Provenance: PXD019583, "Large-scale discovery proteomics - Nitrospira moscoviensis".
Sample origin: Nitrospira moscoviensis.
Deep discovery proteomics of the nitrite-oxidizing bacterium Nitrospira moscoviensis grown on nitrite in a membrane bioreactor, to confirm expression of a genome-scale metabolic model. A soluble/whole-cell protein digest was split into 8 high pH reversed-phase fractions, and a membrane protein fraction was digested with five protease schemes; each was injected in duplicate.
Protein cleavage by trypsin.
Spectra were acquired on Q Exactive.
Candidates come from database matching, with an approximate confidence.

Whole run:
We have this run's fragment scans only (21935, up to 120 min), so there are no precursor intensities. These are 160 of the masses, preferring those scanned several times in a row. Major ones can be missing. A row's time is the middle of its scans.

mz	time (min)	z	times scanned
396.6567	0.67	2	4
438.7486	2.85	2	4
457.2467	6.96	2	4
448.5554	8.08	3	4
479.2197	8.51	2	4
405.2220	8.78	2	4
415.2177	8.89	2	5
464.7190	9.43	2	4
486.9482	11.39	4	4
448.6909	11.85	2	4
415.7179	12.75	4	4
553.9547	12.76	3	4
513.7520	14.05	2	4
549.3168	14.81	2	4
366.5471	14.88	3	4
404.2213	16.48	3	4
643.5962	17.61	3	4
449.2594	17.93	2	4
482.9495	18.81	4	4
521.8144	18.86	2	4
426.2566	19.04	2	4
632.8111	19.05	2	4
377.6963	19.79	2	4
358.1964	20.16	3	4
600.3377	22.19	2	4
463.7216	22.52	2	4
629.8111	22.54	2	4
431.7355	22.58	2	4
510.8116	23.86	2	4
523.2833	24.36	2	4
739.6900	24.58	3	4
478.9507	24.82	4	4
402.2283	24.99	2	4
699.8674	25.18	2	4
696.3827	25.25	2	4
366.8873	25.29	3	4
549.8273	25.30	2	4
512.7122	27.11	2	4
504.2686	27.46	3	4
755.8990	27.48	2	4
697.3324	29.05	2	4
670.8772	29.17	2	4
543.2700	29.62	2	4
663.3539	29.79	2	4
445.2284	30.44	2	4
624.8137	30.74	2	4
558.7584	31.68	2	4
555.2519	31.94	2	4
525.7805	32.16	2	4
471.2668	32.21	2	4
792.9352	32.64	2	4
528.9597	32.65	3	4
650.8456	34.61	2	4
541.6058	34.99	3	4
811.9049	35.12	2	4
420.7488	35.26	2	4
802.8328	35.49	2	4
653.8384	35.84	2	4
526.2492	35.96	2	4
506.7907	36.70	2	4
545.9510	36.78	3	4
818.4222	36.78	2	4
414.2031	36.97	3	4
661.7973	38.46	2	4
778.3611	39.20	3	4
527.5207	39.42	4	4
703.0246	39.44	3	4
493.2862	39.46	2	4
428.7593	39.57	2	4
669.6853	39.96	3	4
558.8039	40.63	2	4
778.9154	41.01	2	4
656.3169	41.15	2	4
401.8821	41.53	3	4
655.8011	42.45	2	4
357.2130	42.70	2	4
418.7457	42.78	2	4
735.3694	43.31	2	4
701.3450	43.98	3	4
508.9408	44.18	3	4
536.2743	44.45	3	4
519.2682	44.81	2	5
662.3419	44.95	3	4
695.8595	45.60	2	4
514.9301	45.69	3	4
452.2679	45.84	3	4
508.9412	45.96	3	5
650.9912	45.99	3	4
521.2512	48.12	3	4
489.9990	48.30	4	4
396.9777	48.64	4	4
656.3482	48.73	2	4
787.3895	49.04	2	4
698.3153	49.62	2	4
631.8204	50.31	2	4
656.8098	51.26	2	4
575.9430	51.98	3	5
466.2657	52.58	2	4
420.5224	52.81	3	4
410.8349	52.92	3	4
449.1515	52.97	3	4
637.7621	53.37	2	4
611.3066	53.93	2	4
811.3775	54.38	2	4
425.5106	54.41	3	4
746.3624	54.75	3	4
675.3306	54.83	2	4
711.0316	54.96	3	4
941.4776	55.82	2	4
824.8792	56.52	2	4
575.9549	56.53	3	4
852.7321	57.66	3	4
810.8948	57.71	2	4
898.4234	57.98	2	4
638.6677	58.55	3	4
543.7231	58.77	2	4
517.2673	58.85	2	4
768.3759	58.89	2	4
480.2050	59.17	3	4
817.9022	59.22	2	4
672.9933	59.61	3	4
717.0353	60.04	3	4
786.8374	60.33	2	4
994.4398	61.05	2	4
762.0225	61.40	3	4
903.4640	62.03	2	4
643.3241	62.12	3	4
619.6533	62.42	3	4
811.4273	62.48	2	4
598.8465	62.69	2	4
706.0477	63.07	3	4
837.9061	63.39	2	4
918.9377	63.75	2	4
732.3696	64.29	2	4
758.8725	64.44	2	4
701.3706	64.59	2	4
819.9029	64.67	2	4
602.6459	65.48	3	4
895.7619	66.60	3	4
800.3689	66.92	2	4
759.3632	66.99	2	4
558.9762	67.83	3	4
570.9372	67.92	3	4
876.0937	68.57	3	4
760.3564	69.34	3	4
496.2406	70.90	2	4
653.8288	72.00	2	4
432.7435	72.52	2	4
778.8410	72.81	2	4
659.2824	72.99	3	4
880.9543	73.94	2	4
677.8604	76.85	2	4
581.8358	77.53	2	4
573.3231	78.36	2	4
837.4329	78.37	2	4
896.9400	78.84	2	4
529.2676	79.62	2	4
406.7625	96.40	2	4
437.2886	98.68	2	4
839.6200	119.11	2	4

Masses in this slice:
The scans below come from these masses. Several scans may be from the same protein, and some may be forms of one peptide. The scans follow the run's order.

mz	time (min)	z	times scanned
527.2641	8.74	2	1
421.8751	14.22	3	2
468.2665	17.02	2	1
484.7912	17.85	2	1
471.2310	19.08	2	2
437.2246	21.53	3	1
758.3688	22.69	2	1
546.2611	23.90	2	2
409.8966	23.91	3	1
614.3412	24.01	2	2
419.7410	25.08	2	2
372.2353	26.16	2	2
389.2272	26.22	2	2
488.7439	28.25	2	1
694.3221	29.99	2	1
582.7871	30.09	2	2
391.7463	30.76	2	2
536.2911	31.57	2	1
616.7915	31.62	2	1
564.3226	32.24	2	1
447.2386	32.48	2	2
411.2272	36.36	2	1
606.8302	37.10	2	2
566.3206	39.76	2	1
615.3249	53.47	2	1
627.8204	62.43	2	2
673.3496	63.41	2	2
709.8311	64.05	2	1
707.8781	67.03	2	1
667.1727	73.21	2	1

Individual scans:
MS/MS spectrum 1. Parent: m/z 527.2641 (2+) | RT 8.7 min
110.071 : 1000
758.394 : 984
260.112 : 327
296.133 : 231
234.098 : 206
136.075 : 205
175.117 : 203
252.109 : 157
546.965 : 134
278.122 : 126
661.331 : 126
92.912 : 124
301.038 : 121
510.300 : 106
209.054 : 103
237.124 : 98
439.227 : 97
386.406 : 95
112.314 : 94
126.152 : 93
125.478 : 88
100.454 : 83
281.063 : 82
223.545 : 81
Leading candidate: GTHPGVMQAR
How sure: 30%
Runners-up: none
Source protein: Glycosyltransferase 2-like domain-containing protein (NITMOv2_3522, A0A0K2GGF4), if the peptide is right
Fragment assignments:
mz,ion
175.117,y1
758.394,y7
296.133,b3
278.122,b3-H2O
110.071,imm. H

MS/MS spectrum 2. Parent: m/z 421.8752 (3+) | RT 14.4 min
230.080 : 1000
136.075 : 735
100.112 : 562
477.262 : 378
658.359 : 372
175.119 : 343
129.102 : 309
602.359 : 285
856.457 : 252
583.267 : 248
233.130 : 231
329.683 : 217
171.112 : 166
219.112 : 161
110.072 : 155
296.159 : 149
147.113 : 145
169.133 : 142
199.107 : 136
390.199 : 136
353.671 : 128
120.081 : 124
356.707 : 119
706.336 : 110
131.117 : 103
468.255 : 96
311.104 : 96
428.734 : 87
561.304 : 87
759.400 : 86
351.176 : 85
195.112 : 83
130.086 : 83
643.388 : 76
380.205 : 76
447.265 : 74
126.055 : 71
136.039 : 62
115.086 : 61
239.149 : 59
Leading candidate: YM[+15.9949]PPTPNSGKR
How sure: 99%
Runners-up: none
Source protein: Lipoprotein (NITMOv2_2289, A0A0K2GCM1)
Fragment assignments:
mz,ion
175.119,y1
447.265,y4
561.304,y5
658.359,y6
329.683,y6^2+
759.400,y7
380.205,y7^2+
856.457,y8
428.734,y8^2+
477.262,y9^2+
311.104,b2
468.255,y9-H2O^2+
296.159,internal PPT
136.075,imm. Y

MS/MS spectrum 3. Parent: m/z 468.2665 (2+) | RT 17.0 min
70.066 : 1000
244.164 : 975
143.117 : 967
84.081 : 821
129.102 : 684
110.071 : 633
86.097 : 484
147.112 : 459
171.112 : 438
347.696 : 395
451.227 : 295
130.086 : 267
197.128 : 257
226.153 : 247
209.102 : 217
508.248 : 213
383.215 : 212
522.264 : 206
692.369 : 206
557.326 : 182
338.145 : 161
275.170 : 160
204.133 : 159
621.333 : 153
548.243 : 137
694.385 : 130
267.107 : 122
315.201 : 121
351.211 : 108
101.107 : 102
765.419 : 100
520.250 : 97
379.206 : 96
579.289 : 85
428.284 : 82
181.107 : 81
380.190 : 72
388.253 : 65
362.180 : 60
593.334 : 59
Leading candidate: GLAHELAPK
How sure: 99%
Runners-up: none
Source protein: Putative oxidoreductase (NITMOv2_0018, A0A0K2G7A5)
Fragment assignments:
mz,ion
147.112,y1
244.164,y2
315.201,y3
428.284,y4
557.326,y5
694.385,y6
347.696,y6^2+
765.419,y7
383.215,y7^2+
171.112,b2
379.206,b4
508.248,b5
621.333,b6
692.369,b7
129.102,y1-H2O
130.086,y1-NH3
226.153,y2-H2O
143.117,a2
351.211,a4
593.334,a6
181.107,internal AH-CO
209.102,internal AH
267.107,internal HE
338.145,internal AHE
362.180,internal HEL-H2O
380.190,internal HEL
451.227,internal LAHE
70.066,imm. P
84.081,imm. K-NH3
86.097,imm. L/I
101.107,imm. K
110.071,imm. H

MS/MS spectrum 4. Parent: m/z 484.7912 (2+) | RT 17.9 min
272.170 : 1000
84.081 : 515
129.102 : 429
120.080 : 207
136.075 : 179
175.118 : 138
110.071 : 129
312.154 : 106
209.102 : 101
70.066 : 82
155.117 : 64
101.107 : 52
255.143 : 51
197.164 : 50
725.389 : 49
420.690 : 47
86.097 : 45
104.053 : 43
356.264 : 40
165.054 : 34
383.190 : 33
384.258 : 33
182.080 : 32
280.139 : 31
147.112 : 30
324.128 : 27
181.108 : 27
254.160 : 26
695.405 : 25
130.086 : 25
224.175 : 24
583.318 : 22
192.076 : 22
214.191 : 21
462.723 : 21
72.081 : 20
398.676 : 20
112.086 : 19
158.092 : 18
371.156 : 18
Leading candidate: KIAAPVDPR picked at isotope +2
How sure: 98%
Runners-up: none
Source protein: Peptide deformylase (def, A0A0K2GCZ5)
Fragment assignments:
mz,ion
175.118,y1
272.170,y2
583.318,y5
725.389,y7
384.258,b4
695.405,b7
158.092,y1-NH3
254.160,y2-H2O
255.143,y2-NH3
224.175,b2-H2O
101.107,a1
214.191,a2
356.264,a4
312.154,internal PVD
383.190,internal APVD
70.066,imm. P
72.081,imm. V
84.081,imm. K-NH3
86.097,imm. L/I
112.086,imm. R-NH3

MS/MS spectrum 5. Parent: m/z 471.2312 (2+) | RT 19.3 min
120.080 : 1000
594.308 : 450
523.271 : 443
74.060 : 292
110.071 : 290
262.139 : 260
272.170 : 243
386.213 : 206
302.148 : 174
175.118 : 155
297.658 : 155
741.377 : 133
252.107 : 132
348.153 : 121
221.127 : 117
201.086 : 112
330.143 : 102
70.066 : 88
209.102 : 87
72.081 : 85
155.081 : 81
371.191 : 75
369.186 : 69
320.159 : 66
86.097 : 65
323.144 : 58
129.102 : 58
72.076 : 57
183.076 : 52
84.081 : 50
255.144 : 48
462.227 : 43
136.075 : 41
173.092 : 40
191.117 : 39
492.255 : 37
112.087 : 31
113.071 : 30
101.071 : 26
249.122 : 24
Leading candidate: unassigned

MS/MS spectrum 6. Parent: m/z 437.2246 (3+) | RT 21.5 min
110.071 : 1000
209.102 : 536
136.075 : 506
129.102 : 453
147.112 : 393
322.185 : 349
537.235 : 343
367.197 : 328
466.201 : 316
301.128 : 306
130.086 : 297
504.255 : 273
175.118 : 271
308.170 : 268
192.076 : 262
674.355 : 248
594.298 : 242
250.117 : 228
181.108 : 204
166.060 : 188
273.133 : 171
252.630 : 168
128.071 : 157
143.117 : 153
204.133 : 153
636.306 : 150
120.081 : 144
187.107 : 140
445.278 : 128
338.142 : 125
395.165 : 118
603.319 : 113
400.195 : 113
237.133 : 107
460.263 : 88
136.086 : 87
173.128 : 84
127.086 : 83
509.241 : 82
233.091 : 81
Leading candidate: AHEGAAVAVHYGK
How sure: 99%
Runners-up: none
Source protein: Putative oxidoreductase (NITMOv2_0018, A0A0K2G7A5)
Fragment assignments:
mz,ion
147.112,y1
204.133,y2
367.197,y3
504.255,y4
252.630,y4^2+
603.319,y5
674.355,y6
209.102,b2
338.142,b3
395.165,b4
466.201,b5
537.235,b6
636.306,b7
129.102,y1-H2O
130.086,y1-NH3
187.107,y2-NH3
181.108,a2
509.241,a6
237.133,internal VH
273.133,internal HY-CO
301.128,internal HY
308.170,internal AVH
400.195,internal VHY
110.071,imm. H
136.075,imm. Y

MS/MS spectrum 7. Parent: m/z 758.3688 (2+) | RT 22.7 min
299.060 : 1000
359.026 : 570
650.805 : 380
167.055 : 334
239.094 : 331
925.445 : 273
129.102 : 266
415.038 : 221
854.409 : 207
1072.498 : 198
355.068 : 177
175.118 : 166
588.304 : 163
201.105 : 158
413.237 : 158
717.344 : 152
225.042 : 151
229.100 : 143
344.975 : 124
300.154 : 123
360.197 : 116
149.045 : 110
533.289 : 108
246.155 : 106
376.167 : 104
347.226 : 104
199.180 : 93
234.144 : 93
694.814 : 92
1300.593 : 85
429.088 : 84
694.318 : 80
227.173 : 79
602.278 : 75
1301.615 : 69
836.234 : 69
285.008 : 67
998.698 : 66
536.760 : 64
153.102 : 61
Leading candidate: KSPMFAHEVEGQR
How sure: 99%
Runners-up: none
Source protein: UTP--glucose-1-phosphate uridylyltransferase (galU, A0A0K2GG59)
Fragment assignments:
mz,ion
175.118,y1
360.197,y3
588.304,y5
717.344,y6
854.409,y7
925.445,y8
1072.498,y9
536.760,y9^2+
602.278,y10^2+
1300.593,y11
650.805,y11^2+
694.318,y12^2+
376.167,internal PMF
694.814,y12^2+ isotope

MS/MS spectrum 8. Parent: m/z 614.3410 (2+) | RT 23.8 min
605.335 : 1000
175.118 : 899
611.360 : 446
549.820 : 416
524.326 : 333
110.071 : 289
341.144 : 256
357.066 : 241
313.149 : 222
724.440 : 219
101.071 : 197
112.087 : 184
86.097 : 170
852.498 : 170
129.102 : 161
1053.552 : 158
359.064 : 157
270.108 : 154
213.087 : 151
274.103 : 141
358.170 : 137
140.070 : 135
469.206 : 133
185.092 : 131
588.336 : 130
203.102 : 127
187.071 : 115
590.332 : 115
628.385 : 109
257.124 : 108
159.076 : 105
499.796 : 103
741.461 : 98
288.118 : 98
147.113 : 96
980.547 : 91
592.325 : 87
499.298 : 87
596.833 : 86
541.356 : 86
Leading candidate: ETGAQLSPLRR
How sure: 99%
Runners-up: none
Source protein: Putative oxidoreductase (NITMOv2_0018, A0A0K2G7A5)
Fragment assignments:
mz,ion
175.118,y1
541.356,y4
628.385,y5
741.461,y6
499.298,y9^2+
549.820,y10^2+
288.118,b3
1053.552,b10
524.326,y4-NH3
611.360,y5-NH3
724.440,y6-NH3
852.498,y7-NH3
980.547,y9-NH3
213.087,b2-H2O
270.108,b3-H2O
341.144,b4-H2O
469.206,b5-H2O
203.102,a2
605.335,parent-H2O^2+
159.076,internal TG
185.092,internal SP
257.124,internal GAQ
358.170,internal TGAQ
86.097,imm. L/I
101.071,imm. Q
112.087,imm. R-NH3
499.796,y9^2+ isotope

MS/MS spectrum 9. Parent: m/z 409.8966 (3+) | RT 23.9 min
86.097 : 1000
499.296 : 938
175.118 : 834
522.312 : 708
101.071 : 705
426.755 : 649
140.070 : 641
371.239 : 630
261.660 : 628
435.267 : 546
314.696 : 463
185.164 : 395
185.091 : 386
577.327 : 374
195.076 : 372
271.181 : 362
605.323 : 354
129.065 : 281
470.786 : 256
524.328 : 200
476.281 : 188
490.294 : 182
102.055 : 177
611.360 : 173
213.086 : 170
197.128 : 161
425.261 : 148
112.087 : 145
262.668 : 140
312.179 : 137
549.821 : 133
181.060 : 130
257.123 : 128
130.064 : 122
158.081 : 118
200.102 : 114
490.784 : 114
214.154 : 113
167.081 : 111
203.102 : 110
The same neutral mass as scan 8, in a different charge state and at about the same time. Shared peaks include scan 8's y1, y9^2+ and y10^2+.
Leading candidate: ETGAQLSPLRR
How sure: 99%
Runners-up: none
Source protein: Putative oxidoreductase (NITMOv2_0018, A0A0K2G7A5)
Fragment assignments:
mz,ion
175.118,y1
271.181,y4^2+
314.696,y5^2+
371.239,y6^2+
435.267,y7^2+
470.786,y8^2+
499.296,y9^2+
549.821,y10^2+
524.328,y4-NH3
262.668,y4-NH3^2+
611.360,y5-NH3
426.755,y7-NH3^2+
490.294,y9-H2O^2+
490.784,y9-NH3^2+
213.086,b2-H2O
102.055,a1
203.102,a2
129.065,internal GA
167.081,internal SP-H2O
185.091,internal SP
200.102,internal AQ
257.123,internal GAQ
86.097,imm. L/I
101.071,imm. Q
112.087,imm. R-NH3

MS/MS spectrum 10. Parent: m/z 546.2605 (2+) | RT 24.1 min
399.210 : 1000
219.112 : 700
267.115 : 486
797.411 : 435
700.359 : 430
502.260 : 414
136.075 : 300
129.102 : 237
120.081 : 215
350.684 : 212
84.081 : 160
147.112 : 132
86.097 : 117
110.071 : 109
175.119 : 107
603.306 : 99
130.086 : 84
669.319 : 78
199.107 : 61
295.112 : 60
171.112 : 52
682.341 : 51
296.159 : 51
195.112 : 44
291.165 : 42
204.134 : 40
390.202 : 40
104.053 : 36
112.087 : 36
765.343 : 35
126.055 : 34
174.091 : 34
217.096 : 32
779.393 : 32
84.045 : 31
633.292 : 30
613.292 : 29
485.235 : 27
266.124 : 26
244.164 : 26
Leading candidate: YMPPTPNSGK
How sure: 99%
Runners-up: none
Source protein: Lipoprotein (NITMOv2_2289, A0A0K2GCM1)
Fragment assignments:
mz,ion
147.112,y1
204.134,y2
291.165,y3
502.260,y5
603.306,y6
700.359,y7
350.684,y7^2+
797.411,y8
399.210,y8^2+
295.112,b2
129.102,y1-H2O
130.086,y1-NH3
485.235,y5-NH3
390.202,y8-H2O^2+
267.115,a2
171.112,internal PT-CO
195.112,internal PP
199.107,internal PT
296.159,internal PPT
84.081,imm. K-NH3
104.053,imm. M
136.075,imm. Y

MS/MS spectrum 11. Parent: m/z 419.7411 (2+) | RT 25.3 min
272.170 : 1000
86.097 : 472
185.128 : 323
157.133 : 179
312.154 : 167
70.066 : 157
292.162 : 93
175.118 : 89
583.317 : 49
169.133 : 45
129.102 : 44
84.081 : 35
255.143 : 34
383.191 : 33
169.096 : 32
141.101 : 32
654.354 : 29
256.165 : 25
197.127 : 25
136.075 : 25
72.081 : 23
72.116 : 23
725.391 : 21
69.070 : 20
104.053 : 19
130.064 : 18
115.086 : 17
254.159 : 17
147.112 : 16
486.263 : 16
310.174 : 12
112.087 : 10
Leading candidate: IAAPVDPR
How sure: 99%
Runners-up: none
Source protein: Peptide deformylase (def, A0A0K2GCZ5)
Fragment assignments:
mz,ion
175.118,y1
272.170,y2
486.263,y4
583.317,y5
292.162,y5^2+
654.354,y6
725.391,y7
185.128,b2
256.165,b3
254.159,y2-H2O
255.143,y2-NH3
157.133,a2
141.101,internal AP-CO
169.096,internal AP
169.133,internal PV-CO
197.127,internal PV
312.154,internal PVD
383.191,internal APVD
70.066,imm. P
72.081,imm. V
86.097,imm. L/I
112.087,imm. R-NH3

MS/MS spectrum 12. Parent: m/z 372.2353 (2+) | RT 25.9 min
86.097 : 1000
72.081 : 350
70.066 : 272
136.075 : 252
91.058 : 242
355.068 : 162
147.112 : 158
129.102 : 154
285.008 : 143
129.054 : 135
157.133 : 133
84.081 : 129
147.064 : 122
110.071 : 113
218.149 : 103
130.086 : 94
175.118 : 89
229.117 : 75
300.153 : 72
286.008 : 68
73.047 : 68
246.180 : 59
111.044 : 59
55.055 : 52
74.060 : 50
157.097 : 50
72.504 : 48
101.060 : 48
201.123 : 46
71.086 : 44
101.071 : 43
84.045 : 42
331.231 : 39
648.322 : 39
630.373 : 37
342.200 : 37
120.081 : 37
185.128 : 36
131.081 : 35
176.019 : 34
Leading candidate: LADIIAK
How sure: 65%
Runners-up: LADLLAK - 35%
The sequence fits with Ile and with Leu.
Source protein: Methylenetetrahydrofolate reductase (metF, A0A0K2G846)
Fragment assignments for the first candidate:
mz,ion
147.112,y1
218.149,y2
331.231,y3
630.373,y6
185.128,b2
300.153,b3
129.102,y1-H2O
130.086,y1-NH3
201.123,y2-NH3
157.133,a2
342.200,internal DII
84.081,imm. K-NH3
86.097,imm. L/I

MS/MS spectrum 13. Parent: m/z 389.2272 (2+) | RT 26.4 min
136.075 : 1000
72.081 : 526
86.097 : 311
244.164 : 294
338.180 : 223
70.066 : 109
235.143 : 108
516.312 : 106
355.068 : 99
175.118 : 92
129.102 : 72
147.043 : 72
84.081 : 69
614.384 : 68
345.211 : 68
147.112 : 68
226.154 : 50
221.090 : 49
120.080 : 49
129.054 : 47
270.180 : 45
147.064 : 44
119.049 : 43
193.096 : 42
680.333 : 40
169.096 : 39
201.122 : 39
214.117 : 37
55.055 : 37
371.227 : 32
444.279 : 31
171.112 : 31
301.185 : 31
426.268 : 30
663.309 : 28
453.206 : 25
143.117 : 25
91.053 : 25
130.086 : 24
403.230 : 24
Leading candidate: YGIVTPK
How sure: 99%
Runners-up: none
Source protein: UTP--glucose-1-phosphate uridylyltransferase (galU, A0A0K2GG59)
Fragment assignments:
mz,ion
147.112,y1
244.164,y2
345.211,y3
444.279,y4
614.384,y6
221.090,b2
129.102,y1-H2O
130.086,y1-NH3
226.154,y2-H2O
426.268,y4-H2O
270.180,y5-H2O^2+
193.096,a2
143.117,internal GI-CO
171.112,internal GI
201.122,internal VT
371.227,internal GIVT
70.066,imm. P
72.081,imm. V
84.081,imm. K-NH3
86.097,imm. L/I
136.075,imm. Y

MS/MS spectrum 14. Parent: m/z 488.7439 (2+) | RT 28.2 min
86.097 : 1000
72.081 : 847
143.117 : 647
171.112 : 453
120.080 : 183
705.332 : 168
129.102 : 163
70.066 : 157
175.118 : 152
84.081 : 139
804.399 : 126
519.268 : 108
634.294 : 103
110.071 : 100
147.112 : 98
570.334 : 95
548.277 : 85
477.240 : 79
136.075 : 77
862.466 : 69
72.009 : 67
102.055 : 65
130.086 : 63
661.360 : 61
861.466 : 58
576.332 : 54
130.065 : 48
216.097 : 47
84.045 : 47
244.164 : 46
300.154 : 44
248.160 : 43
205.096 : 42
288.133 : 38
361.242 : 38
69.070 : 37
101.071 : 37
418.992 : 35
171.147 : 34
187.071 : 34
Leading candidate: EWLASSGAR
How sure: 98%
Runners-up: none
Source protein: Glycosyltransferase 2-like domain-containing protein (NITMOv2_3522, A0A0K2GGF4)
Fragment assignments:
mz,ion
175.118,y1
477.240,y5
548.277,y6
661.360,y7
102.055,a1
288.133,a2
216.097,internal SGA
84.045,imm. E-H2O
86.097,imm. L/I
Another precursor seems to contribute: IGEVSQLTK, charge 2, m/z 487.78; its peaks: y1 147.112, b2 171.112, y2 248.160, b3 300.154, y3 361.242, y5 576.332, y8 861.466

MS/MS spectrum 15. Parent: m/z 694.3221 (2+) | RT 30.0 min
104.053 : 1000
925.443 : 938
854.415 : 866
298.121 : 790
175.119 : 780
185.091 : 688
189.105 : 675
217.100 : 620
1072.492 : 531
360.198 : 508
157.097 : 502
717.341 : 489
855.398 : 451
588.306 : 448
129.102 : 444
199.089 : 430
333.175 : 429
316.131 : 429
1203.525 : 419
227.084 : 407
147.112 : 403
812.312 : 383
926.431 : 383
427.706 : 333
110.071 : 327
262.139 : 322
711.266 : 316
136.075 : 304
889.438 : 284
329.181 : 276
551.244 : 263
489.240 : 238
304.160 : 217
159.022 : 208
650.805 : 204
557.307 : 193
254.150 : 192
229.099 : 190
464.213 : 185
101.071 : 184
Against scan 7, the neutral mass is about 128.09 Da lighter. The peaks in common include scan 7's y1, y3, y5, y6, y7, y8, y9 and y11^2+.
Leading candidate: SPMFAHEVEGQR
How sure: 99%
Runners-up: none
Source protein: UTP--glucose-1-phosphate uridylyltransferase (galU, A0A0K2GG59)
Fragment assignments:
mz,ion
175.119,y1
360.198,y3
489.240,y4
588.306,y5
717.341,y6
854.415,y7
427.706,y7^2+
925.443,y8
1072.492,y9
650.805,y11^2+
185.091,b2
316.131,b3
298.121,b3-H2O
157.097,a2
229.099,internal PM
101.071,imm. Q
104.053,imm. M
110.071,imm. H

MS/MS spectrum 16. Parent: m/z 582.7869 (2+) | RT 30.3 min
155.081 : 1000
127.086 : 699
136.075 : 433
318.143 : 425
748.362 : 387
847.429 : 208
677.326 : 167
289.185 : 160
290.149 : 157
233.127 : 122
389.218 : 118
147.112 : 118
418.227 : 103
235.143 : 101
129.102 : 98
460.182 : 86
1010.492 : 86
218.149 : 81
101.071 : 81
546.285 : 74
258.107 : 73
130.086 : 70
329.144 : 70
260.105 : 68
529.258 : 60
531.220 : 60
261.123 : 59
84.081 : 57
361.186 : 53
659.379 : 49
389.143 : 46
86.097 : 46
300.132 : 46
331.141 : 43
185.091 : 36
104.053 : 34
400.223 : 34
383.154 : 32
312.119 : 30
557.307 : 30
Leading candidate: GPYVAMQEAAK
How sure: 99%
Runners-up: none
Source protein: Putative oxidoreductase (NITMOv2_0018, A0A0K2G7A5)
Fragment assignments:
mz,ion
147.112,y1
218.149,y2
289.185,y3
418.227,y4
546.285,y5
677.326,y6
748.362,y7
847.429,y8
1010.492,y9
155.081,b2
318.143,b3
129.102,y1-H2O
130.086,y1-NH3
529.258,y5-NH3
300.132,b3-H2O
127.086,a2
290.149,a3
233.127,internal PY-CO
258.107,internal QE
260.105,internal MQ
261.123,internal PY
329.144,internal QEA
331.141,internal AMQ
460.182,internal AMQE
84.081,imm. K-NH3
101.071,imm. Q
104.053,imm. M
136.075,imm. Y

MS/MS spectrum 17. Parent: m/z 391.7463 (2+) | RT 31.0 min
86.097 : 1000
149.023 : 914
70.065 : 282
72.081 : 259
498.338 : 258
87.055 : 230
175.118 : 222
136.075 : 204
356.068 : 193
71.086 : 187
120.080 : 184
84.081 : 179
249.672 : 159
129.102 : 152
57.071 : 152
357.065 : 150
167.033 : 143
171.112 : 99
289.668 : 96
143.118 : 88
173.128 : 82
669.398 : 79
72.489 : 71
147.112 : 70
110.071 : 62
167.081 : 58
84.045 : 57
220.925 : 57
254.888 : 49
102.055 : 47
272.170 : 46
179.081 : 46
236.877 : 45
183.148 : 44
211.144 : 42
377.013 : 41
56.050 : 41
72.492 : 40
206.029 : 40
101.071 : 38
Leading candidate: LGNPILR
How sure: 90%
Runners-up: none
Source protein: Peptide deformylase (def, A0A0K2GCZ5)
Fragment assignments:
mz,ion
175.118,y1
498.338,y4
249.672,y4^2+
669.398,y6
171.112,b2
143.118,a2
70.065,imm. P
86.097,imm. L/I
87.055,imm. N

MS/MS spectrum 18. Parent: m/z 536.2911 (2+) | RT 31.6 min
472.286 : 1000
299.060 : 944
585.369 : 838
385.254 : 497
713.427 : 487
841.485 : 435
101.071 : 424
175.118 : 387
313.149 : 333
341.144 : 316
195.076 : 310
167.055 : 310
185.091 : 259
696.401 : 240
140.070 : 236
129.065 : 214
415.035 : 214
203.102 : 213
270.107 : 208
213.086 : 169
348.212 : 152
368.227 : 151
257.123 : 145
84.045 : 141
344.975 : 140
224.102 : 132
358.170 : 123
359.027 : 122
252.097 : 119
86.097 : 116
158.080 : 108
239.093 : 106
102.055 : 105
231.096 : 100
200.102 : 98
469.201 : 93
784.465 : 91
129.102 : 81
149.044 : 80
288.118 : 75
Against scan 8, this peptide measures about 156.10 Da lighter. Shared peaks include that scan's b3 and y1. Moved by the same mass: that scan's y4 to 385.254 (y3 here), y5 to 472.286 (y4 here), y6 to 585.369 (y5 here).
Leading candidate: ETGAQLSPLR
How sure: 99%
Runners-up: none
Source protein: Putative oxidoreductase (NITMOv2_0018, A0A0K2G7A5)
Fragment assignments:
mz,ion
175.118,y1
385.254,y3
472.286,y4
585.369,y5
713.427,y6
784.465,y7
841.485,y8
231.096,b2
288.118,b3
368.227,y3-NH3
696.401,y6-NH3
348.212,y6-H2O^2+
213.086,b2-H2O
270.107,b3-H2O
341.144,b4-H2O
469.201,b5-H2O
102.055,a1
203.102,a2
129.065,internal GA
185.091,internal SP
200.102,internal AQ
257.123,internal GAQ
358.170,internal TGAQ
84.045,imm. E-H2O
86.097,imm. L/I
101.071,imm. Q

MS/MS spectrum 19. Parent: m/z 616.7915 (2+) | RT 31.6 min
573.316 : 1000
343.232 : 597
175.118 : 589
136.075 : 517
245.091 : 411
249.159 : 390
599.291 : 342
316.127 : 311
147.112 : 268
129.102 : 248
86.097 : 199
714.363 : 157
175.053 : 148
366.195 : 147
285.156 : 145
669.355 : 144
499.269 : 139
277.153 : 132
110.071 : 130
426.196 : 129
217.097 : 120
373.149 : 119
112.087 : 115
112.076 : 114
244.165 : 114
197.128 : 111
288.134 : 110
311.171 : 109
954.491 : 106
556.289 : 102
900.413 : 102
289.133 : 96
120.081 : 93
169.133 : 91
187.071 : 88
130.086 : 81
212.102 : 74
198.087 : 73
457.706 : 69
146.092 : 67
Leading candidate: not identified

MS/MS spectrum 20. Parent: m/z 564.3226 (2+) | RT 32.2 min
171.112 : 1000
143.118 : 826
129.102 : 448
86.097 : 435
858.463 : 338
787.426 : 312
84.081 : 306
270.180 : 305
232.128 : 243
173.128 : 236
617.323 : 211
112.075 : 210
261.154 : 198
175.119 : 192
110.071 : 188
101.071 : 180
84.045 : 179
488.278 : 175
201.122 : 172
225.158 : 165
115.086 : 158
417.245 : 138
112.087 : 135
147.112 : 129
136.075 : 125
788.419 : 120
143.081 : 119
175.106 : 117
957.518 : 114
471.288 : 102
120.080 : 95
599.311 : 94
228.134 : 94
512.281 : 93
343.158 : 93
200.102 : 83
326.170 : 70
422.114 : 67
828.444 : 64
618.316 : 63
Leading candidate: AVVAGIEAK[+27.9949]GGK
How sure: 90%
Runners-up: none
Source protein: Putative oxidoreductase (NITMOv2_0018, A0A0K2G7A5)
Fragment assignments:
mz,ion
147.112,y1
261.154,y3
417.245,y4
488.278,y5
617.323,y6
787.426,y8
858.463,y9
171.112,b2
270.180,b3
129.102,y1-H2O
599.311,y6-H2O
143.118,a2
228.134,internal AK[+27.9949]
84.045,imm. E-H2O
84.081,imm. K-NH3
86.097,imm. L/I

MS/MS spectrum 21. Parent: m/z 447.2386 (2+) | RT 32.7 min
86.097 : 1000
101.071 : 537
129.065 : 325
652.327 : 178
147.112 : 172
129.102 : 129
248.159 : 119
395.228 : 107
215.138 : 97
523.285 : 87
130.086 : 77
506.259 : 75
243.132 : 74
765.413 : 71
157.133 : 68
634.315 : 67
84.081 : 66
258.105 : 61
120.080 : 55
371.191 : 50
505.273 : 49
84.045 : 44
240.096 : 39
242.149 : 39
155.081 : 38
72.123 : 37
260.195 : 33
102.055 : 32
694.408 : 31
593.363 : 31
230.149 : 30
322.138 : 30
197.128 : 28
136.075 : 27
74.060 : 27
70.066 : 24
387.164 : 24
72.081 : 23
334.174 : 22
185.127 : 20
Leading candidate: GALEQFTK
How sure: 99%
Runners-up: none
Source protein: Putative oxidoreductase (NITMOv2_0018, A0A0K2G7A5)
Fragment assignments:
mz,ion
147.112,y1
248.159,y2
395.228,y3
523.285,y4
652.327,y5
765.413,y6
129.065,b2
242.149,b3
371.191,b4
129.102,y1-H2O
130.086,y1-NH3
230.149,y2-H2O
505.273,y4-H2O
506.259,y4-NH3
634.315,y5-H2O
101.071,a2
157.133,internal AL-CO
185.127,internal AL
215.138,internal LE-CO
240.096,internal EQ-H2O
243.132,internal LE
258.105,internal EQ
74.060,imm. T
84.045,imm. E-H2O
84.081,imm. K-NH3
86.097,imm. L/I
102.055,imm. E
120.080,imm. F

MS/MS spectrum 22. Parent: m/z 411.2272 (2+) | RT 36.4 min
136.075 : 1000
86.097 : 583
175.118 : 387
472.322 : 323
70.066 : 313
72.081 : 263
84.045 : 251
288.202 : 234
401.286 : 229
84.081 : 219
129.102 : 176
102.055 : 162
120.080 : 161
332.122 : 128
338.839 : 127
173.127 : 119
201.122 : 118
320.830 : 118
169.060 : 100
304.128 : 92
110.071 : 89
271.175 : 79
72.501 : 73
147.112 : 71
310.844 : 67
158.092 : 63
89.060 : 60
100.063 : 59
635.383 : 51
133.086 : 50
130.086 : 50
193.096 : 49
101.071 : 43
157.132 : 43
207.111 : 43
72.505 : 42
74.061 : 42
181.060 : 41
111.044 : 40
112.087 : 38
Leading candidate: EGYALLR
How sure: 99%
Runners-up: none
Source protein: Putative Glutathione-regulated potassium-efflux system (NITMOv2_4520, A0A0K2GJ47)
Fragment assignments:
mz,ion
175.118,y1
288.202,y2
401.286,y3
472.322,y4
635.383,y5
158.092,y1-NH3
271.175,y2-NH3
169.060,b2-H2O
332.122,b3-H2O
102.055,a1
84.045,imm. E-H2O
86.097,imm. L/I
112.087,imm. R-NH3
136.075,imm. Y

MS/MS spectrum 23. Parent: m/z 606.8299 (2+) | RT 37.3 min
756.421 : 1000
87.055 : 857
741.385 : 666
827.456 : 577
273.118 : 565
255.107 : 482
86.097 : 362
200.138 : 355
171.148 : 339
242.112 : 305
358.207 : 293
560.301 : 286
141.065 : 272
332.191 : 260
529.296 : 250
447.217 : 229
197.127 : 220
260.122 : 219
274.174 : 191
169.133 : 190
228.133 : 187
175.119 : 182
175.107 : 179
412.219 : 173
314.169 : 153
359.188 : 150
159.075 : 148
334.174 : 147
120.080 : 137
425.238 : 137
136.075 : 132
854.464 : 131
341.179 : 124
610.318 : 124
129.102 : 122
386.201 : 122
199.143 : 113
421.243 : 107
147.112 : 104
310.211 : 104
Leading candidate: GTNIAPVLDNAK
How sure: 99%
Runners-up: none
Source protein: Methylenetetrahydrofolate reductase (metF, A0A0K2G846)
Fragment assignments:
mz,ion
147.112,y1
332.191,y3
447.217,y4
560.301,y5
756.421,y7
827.456,y8
159.075,b2
273.118,b3
386.201,b4
129.102,y1-H2O
200.138,y2-H2O
141.065,b2-H2O
255.107,b3-H2O
358.207,a4
169.133,internal PV-CO
197.127,internal PV
228.133,internal NI
310.211,internal PVL
425.238,internal PVLD
610.318,internal PVLDNA
86.097,imm. L/I
87.055,imm. N

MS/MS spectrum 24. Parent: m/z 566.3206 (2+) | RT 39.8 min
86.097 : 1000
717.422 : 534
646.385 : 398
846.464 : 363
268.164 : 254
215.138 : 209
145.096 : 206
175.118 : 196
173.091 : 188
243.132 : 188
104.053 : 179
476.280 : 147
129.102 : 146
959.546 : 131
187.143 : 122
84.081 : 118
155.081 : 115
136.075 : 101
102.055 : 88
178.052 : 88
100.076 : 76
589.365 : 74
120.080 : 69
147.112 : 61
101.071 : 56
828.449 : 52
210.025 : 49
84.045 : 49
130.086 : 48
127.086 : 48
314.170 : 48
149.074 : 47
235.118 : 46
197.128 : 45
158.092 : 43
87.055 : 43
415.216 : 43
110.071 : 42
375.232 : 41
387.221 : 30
Leading candidate: ATLEAGITTVR
How sure: 99%
Runners-up: none
Source protein: Putative Imidazolonepropionase (NITMOv2_1037, A0A0K2G946)
Fragment assignments:
mz,ion
175.118,y1
375.232,y3
476.280,y4
589.365,y5
646.385,y6
717.422,y7
846.464,y8
959.546,y9
173.091,b2
415.216,b4
158.092,y1-NH3
828.449,y8-H2O
155.081,b2-H2O
268.164,b3-H2O
145.096,a2
387.221,a4
187.143,internal TL-CO
197.128,internal TL-H2O
215.138,internal TL
243.132,internal LE
314.170,internal LEA
84.045,imm. E-H2O
86.097,imm. L/I
102.055,imm. E

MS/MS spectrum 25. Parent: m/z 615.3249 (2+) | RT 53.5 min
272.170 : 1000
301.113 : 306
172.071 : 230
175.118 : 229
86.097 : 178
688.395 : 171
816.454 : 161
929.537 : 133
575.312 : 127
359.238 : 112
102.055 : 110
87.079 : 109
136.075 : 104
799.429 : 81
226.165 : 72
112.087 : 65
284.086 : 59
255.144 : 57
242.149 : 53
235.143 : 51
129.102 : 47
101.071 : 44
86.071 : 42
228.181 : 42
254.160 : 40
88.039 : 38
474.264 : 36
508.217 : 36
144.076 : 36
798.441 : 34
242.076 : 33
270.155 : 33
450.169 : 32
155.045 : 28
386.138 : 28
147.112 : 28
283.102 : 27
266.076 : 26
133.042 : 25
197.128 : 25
Leading candidate: NGEIQLTDALR
How sure: 99%
Runners-up: none
Source protein: UTP--glucose-1-phosphate uridylyltransferase (galU, A0A0K2GG59)
Fragment assignments:
mz,ion
175.118,y1
359.238,y3
474.264,y4
575.312,y5
688.395,y6
816.454,y7
929.537,y8
172.071,b2
301.113,b3
798.441,y7-H2O
799.429,y7-NH3
155.045,b2-NH3
283.102,b3-H2O
284.086,b3-NH3
144.076,a2
242.149,internal IQ
86.097,imm. L/I
88.039,imm. D
101.071,imm. Q
102.055,imm. E
112.087,imm. R-NH3

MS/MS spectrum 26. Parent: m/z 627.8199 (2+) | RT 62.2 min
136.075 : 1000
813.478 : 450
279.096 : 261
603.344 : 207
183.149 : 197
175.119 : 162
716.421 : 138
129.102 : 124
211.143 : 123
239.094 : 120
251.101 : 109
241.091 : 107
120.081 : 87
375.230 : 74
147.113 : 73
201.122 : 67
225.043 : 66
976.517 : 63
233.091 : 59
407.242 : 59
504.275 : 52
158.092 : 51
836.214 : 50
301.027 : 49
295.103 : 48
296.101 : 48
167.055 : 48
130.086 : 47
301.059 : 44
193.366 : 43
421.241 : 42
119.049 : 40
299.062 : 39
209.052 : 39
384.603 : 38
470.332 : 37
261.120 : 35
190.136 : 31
Leading candidate: YDYPIVESIR
How sure: 99%
Runners-up: none
Source protein: Glycosyltransferase 2-like domain-containing protein (NITMOv2_3522, A0A0K2GGF4)
Fragment assignments:
mz,ion
175.119,y1
375.230,y3
504.275,y4
603.344,y5
716.421,y6
813.478,y7
407.242,y7^2+
279.096,b2
158.092,y1-NH3
251.101,a2
183.149,internal PI-CO
201.122,internal SI
211.143,internal PI
261.120,internal YP
136.075,imm. Y

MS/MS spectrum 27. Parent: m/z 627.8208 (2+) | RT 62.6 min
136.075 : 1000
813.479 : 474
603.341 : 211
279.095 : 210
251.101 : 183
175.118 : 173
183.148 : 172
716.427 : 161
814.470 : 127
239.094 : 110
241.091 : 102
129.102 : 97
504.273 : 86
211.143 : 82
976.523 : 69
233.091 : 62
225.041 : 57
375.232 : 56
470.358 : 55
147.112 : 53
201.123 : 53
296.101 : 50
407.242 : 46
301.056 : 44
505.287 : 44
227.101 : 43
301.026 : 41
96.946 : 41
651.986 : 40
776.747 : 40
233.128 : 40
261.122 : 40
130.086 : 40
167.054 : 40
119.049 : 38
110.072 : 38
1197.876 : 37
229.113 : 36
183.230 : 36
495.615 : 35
Same precursor as scan 26 and at about the same time. The peaks in common include scan 26's b2, y1, y3, y4, y5, y6, y7 and y7^2+.
Leading candidate: YDYPIVESIR
How sure: 99%
Runners-up: none
Source protein: Glycosyltransferase 2-like domain-containing protein (NITMOv2_3522, A0A0K2GGF4)
Fragment assignments:
mz,ion
175.118,y1
375.232,y3
504.273,y4
603.341,y5
716.427,y6
813.479,y7
407.242,y7^2+
279.095,b2
251.101,a2
183.148,internal PI-CO
201.123,internal SI
211.143,internal PI
233.128,internal YP-CO
261.122,internal YP
136.075,imm. Y

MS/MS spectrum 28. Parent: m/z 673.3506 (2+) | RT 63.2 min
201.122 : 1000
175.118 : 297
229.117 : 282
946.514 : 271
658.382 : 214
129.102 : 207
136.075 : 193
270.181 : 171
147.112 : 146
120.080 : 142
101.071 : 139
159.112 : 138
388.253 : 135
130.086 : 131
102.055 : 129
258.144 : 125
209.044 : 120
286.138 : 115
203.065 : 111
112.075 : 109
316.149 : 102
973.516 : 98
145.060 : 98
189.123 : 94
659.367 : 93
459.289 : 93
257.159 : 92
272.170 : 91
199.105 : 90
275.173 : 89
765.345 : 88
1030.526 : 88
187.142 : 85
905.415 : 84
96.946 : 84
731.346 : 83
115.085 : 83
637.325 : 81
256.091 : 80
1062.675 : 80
Leading candidate: DLSGSDLAQALQK
How sure: 99%
Runners-up: none
Source protein: YcfA family protein (NITMOv2_3350, A0A0K2GGJ1)
Fragment assignments:
mz,ion
147.112,y1
275.173,y2
388.253,y3
459.289,y4
658.382,y6
973.516,y9
229.117,b2
316.149,b3
129.102,y1-H2O
130.086,y1-NH3
257.159,y2-H2O
258.144,y2-NH3
201.122,a2
145.060,internal SG
203.065,internal SD
101.071,imm. Q

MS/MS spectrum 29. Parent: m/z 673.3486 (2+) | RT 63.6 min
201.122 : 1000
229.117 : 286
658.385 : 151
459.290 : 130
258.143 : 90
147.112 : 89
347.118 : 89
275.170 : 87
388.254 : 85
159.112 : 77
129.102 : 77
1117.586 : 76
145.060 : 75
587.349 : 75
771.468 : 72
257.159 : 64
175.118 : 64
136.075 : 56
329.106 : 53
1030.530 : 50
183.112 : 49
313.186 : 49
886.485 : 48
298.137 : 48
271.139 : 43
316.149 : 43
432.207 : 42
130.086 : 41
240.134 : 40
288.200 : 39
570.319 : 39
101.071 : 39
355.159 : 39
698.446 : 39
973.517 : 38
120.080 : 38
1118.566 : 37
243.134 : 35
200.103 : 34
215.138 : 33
The same precursor as scan 28 and at about the same time. The peaks in common include scan 28's b2, b3, y1, y2, y3, y4 and y6.
Leading candidate: DLSGSDLAQALQK
How sure: 99%
Runners-up: none
Source protein: YcfA family protein (NITMOv2_3350, A0A0K2GGJ1)
Fragment assignments:
mz,ion
147.112,y1
275.170,y2
388.254,y3
459.290,y4
587.349,y5
658.385,y6
771.468,y7
1117.586,y11
229.117,b2
316.149,b3
129.102,y1-H2O
130.086,y1-NH3
257.159,y2-H2O
258.143,y2-NH3
570.319,y5-NH3
298.137,b3-H2O
355.159,b4-H2O
201.122,a2
145.060,internal SG
200.103,internal AQ
271.139,internal AQA
313.186,internal LAQ
347.118,internal SGSD
101.071,imm. Q

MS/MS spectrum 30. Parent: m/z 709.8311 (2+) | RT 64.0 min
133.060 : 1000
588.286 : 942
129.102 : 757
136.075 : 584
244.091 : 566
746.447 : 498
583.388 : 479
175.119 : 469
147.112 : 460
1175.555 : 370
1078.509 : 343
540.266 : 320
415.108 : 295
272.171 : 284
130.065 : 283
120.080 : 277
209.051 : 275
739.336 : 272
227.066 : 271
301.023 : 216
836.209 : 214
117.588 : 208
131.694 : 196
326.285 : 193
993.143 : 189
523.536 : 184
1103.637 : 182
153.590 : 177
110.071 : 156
Leading candidate: DQPPELWDQYK
How sure: 90%
Runners-up: none
Source protein: Sulfate adenylyltransferase subunit 2 (cysD, A0A0K2G762)
Fragment assignments:
mz,ion
147.112,y1
739.336,y5
1078.509,y8
1175.555,y9
588.286,y9^2+
244.091,b2
129.102,y1-H2O
227.066,b2-NH3
136.075,imm. Y

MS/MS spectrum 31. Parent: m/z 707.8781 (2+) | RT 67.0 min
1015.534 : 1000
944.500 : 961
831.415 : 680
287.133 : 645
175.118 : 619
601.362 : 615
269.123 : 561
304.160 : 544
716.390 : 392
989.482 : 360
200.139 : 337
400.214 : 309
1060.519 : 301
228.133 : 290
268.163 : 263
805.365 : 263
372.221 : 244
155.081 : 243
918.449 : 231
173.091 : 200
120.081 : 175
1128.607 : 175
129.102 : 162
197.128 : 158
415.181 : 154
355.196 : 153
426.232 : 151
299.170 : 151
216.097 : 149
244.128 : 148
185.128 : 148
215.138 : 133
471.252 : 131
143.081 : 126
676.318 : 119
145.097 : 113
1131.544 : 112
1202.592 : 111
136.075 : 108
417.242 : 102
Leading candidate: ATNLAIDDALLER
How sure: 99%
Runners-up: none
Source protein: Type II toxin-antitoxin system VapB family antitoxin (NITMOv2_4009, A0A0K2GHF6)
Fragment assignments:
mz,ion
175.118,y1
304.160,y2
417.242,y3
601.362,y5
716.390,y6
831.415,y7
944.500,y8
1015.534,y9
1128.607,y10
173.091,b2
287.133,b3
400.214,b4
471.252,b5
155.081,b2-H2O
269.123,b3-H2O
145.097,a2
372.221,a4
185.128,internal LA
200.139,internal NL-CO
216.097,internal TN
228.133,internal NL
299.170,internal NLA
415.181,internal AIDD
Another precursor seems to contribute: LTAAAALESIGDER, charge 2, m/z 708.86; its peaks: b2 215.138, y6 676.318, y7 805.365, y8 918.449, y9 989.482, y10 1060.519, y12 1202.592

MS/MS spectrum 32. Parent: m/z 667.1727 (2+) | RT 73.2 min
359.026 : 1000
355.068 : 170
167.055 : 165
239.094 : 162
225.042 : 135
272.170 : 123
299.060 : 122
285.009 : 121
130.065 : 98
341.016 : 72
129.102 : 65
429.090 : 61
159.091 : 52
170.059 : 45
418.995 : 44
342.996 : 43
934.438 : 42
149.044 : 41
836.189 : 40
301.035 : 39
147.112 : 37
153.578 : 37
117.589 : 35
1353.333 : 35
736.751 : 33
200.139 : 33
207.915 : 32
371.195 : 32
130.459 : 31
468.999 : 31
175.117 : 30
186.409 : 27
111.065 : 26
Leading candidate: no reliable match

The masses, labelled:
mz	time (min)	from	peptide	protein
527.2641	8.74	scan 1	GTHPGVMQAR (only a guess)	Glycosyltransferase 2-like domain-containing protein (A0A0K2GGF4), if the peptide is right
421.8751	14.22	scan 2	YM[+15.9949]PPTPNSGKR	Lipoprotein (A0A0K2GCM1)
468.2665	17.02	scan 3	GLAHELAPK	Putative oxidoreductase (A0A0K2G7A5)
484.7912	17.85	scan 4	KIAAPVDPR picked at isotope +2	def
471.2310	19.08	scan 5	not assigned	-
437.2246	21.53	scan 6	AHEGAAVAVHYGK	Putative oxidoreductase (A0A0K2G7A5)
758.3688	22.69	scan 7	KSPMFAHEVEGQR	galU
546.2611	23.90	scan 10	YMPPTPNSGK	Lipoprotein (A0A0K2GCM1)
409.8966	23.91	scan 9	ETGAQLSPLRR	Putative oxidoreductase (A0A0K2G7A5)
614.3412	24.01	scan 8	ETGAQLSPLRR	Putative oxidoreductase (A0A0K2G7A5)
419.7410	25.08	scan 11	IAAPVDPR	def
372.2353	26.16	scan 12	LADIIAK (I or L uncertain)	metF
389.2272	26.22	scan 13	YGIVTPK	galU
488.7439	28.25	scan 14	EWLASSGAR	Glycosyltransferase 2-like domain-containing protein (A0A0K2GGF4)
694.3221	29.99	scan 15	SPMFAHEVEGQR	galU
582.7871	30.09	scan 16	GPYVAMQEAAK	Putative oxidoreductase (A0A0K2G7A5)
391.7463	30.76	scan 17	LGNPILR	def
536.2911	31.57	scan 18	ETGAQLSPLR	Putative oxidoreductase (A0A0K2G7A5)
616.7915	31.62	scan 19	not assigned	-
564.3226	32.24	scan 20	AVVAGIEAK[+27.9949]GGK	Putative oxidoreductase (A0A0K2G7A5)
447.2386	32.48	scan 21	GALEQFTK	Putative oxidoreductase (A0A0K2G7A5)
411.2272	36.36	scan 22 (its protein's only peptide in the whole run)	EGYALLR	Putative Glutathione-regulated potassium-efflux system (A0A0K2GJ47) (rests on one peptide)
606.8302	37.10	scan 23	GTNIAPVLDNAK	metF
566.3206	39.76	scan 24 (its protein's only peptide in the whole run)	ATLEAGITTVR	Putative Imidazolonepropionase (A0A0K2G946) (rests on one peptide)
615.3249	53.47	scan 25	NGEIQLTDALR	galU
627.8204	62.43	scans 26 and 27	YDYPIVESIR	Glycosyltransferase 2-like domain-containing protein (A0A0K2GGF4)
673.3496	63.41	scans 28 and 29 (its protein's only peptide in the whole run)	DLSGSDLAQALQK	YcfA family protein (A0A0K2GGJ1) (rests on one peptide)
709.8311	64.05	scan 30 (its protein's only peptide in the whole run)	DQPPELWDQYK	cysD (rests on one peptide)
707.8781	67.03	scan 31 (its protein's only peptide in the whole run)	ATNLAIDDALLER	Type II toxin-antitoxin system VapB family antitoxin (A0A0K2GHF6) (rests on one peptide)
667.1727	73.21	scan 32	not assigned	-

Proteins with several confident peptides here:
- Scans 2 and 10: 2 peptides of Lipoprotein (NITMOv2_2289, A0A0K2GCM1). These scans cover residues 195-205 of its 205 residues.
- Scans 3, 6, 8, 9, 16, 18, 20 and 21: 7 peptides of Putative oxidoreductase (NITMOv2_0018, A0A0K2G7A5). These scans cover residues 27-39, 46-57, 118-128, 159-175 and 198-208 of its 243 residues.
- Scans 4, 11 and 17: 3 peptides of Peptide deformylase (def, A0A0K2GCZ5). These scans cover residues 9-24 of its 179 residues.
- Scans 7, 13, 15 and 25: 4 peptides of UTP--glucose-1-phosphate uridylyltransferase (galU, A0A0K2GG59). These scans cover residues 171-177, 226-236 and 241-253 of its 297 residues.
- Scans 12 and 23: 2 peptides of Methylenetetrahydrofolate reductase (metF, A0A0K2G846). These scans cover residues 29-40 and 286-292 of its 296 residues.
- Scans 14, 26 and 27: 2 peptides of Glycosyltransferase 2-like domain-containing protein (NITMOv2_3522, A0A0K2GGF4). These scans cover residues 15-24 and 179-187 of its 281 residues. Scan 1 may belong here too.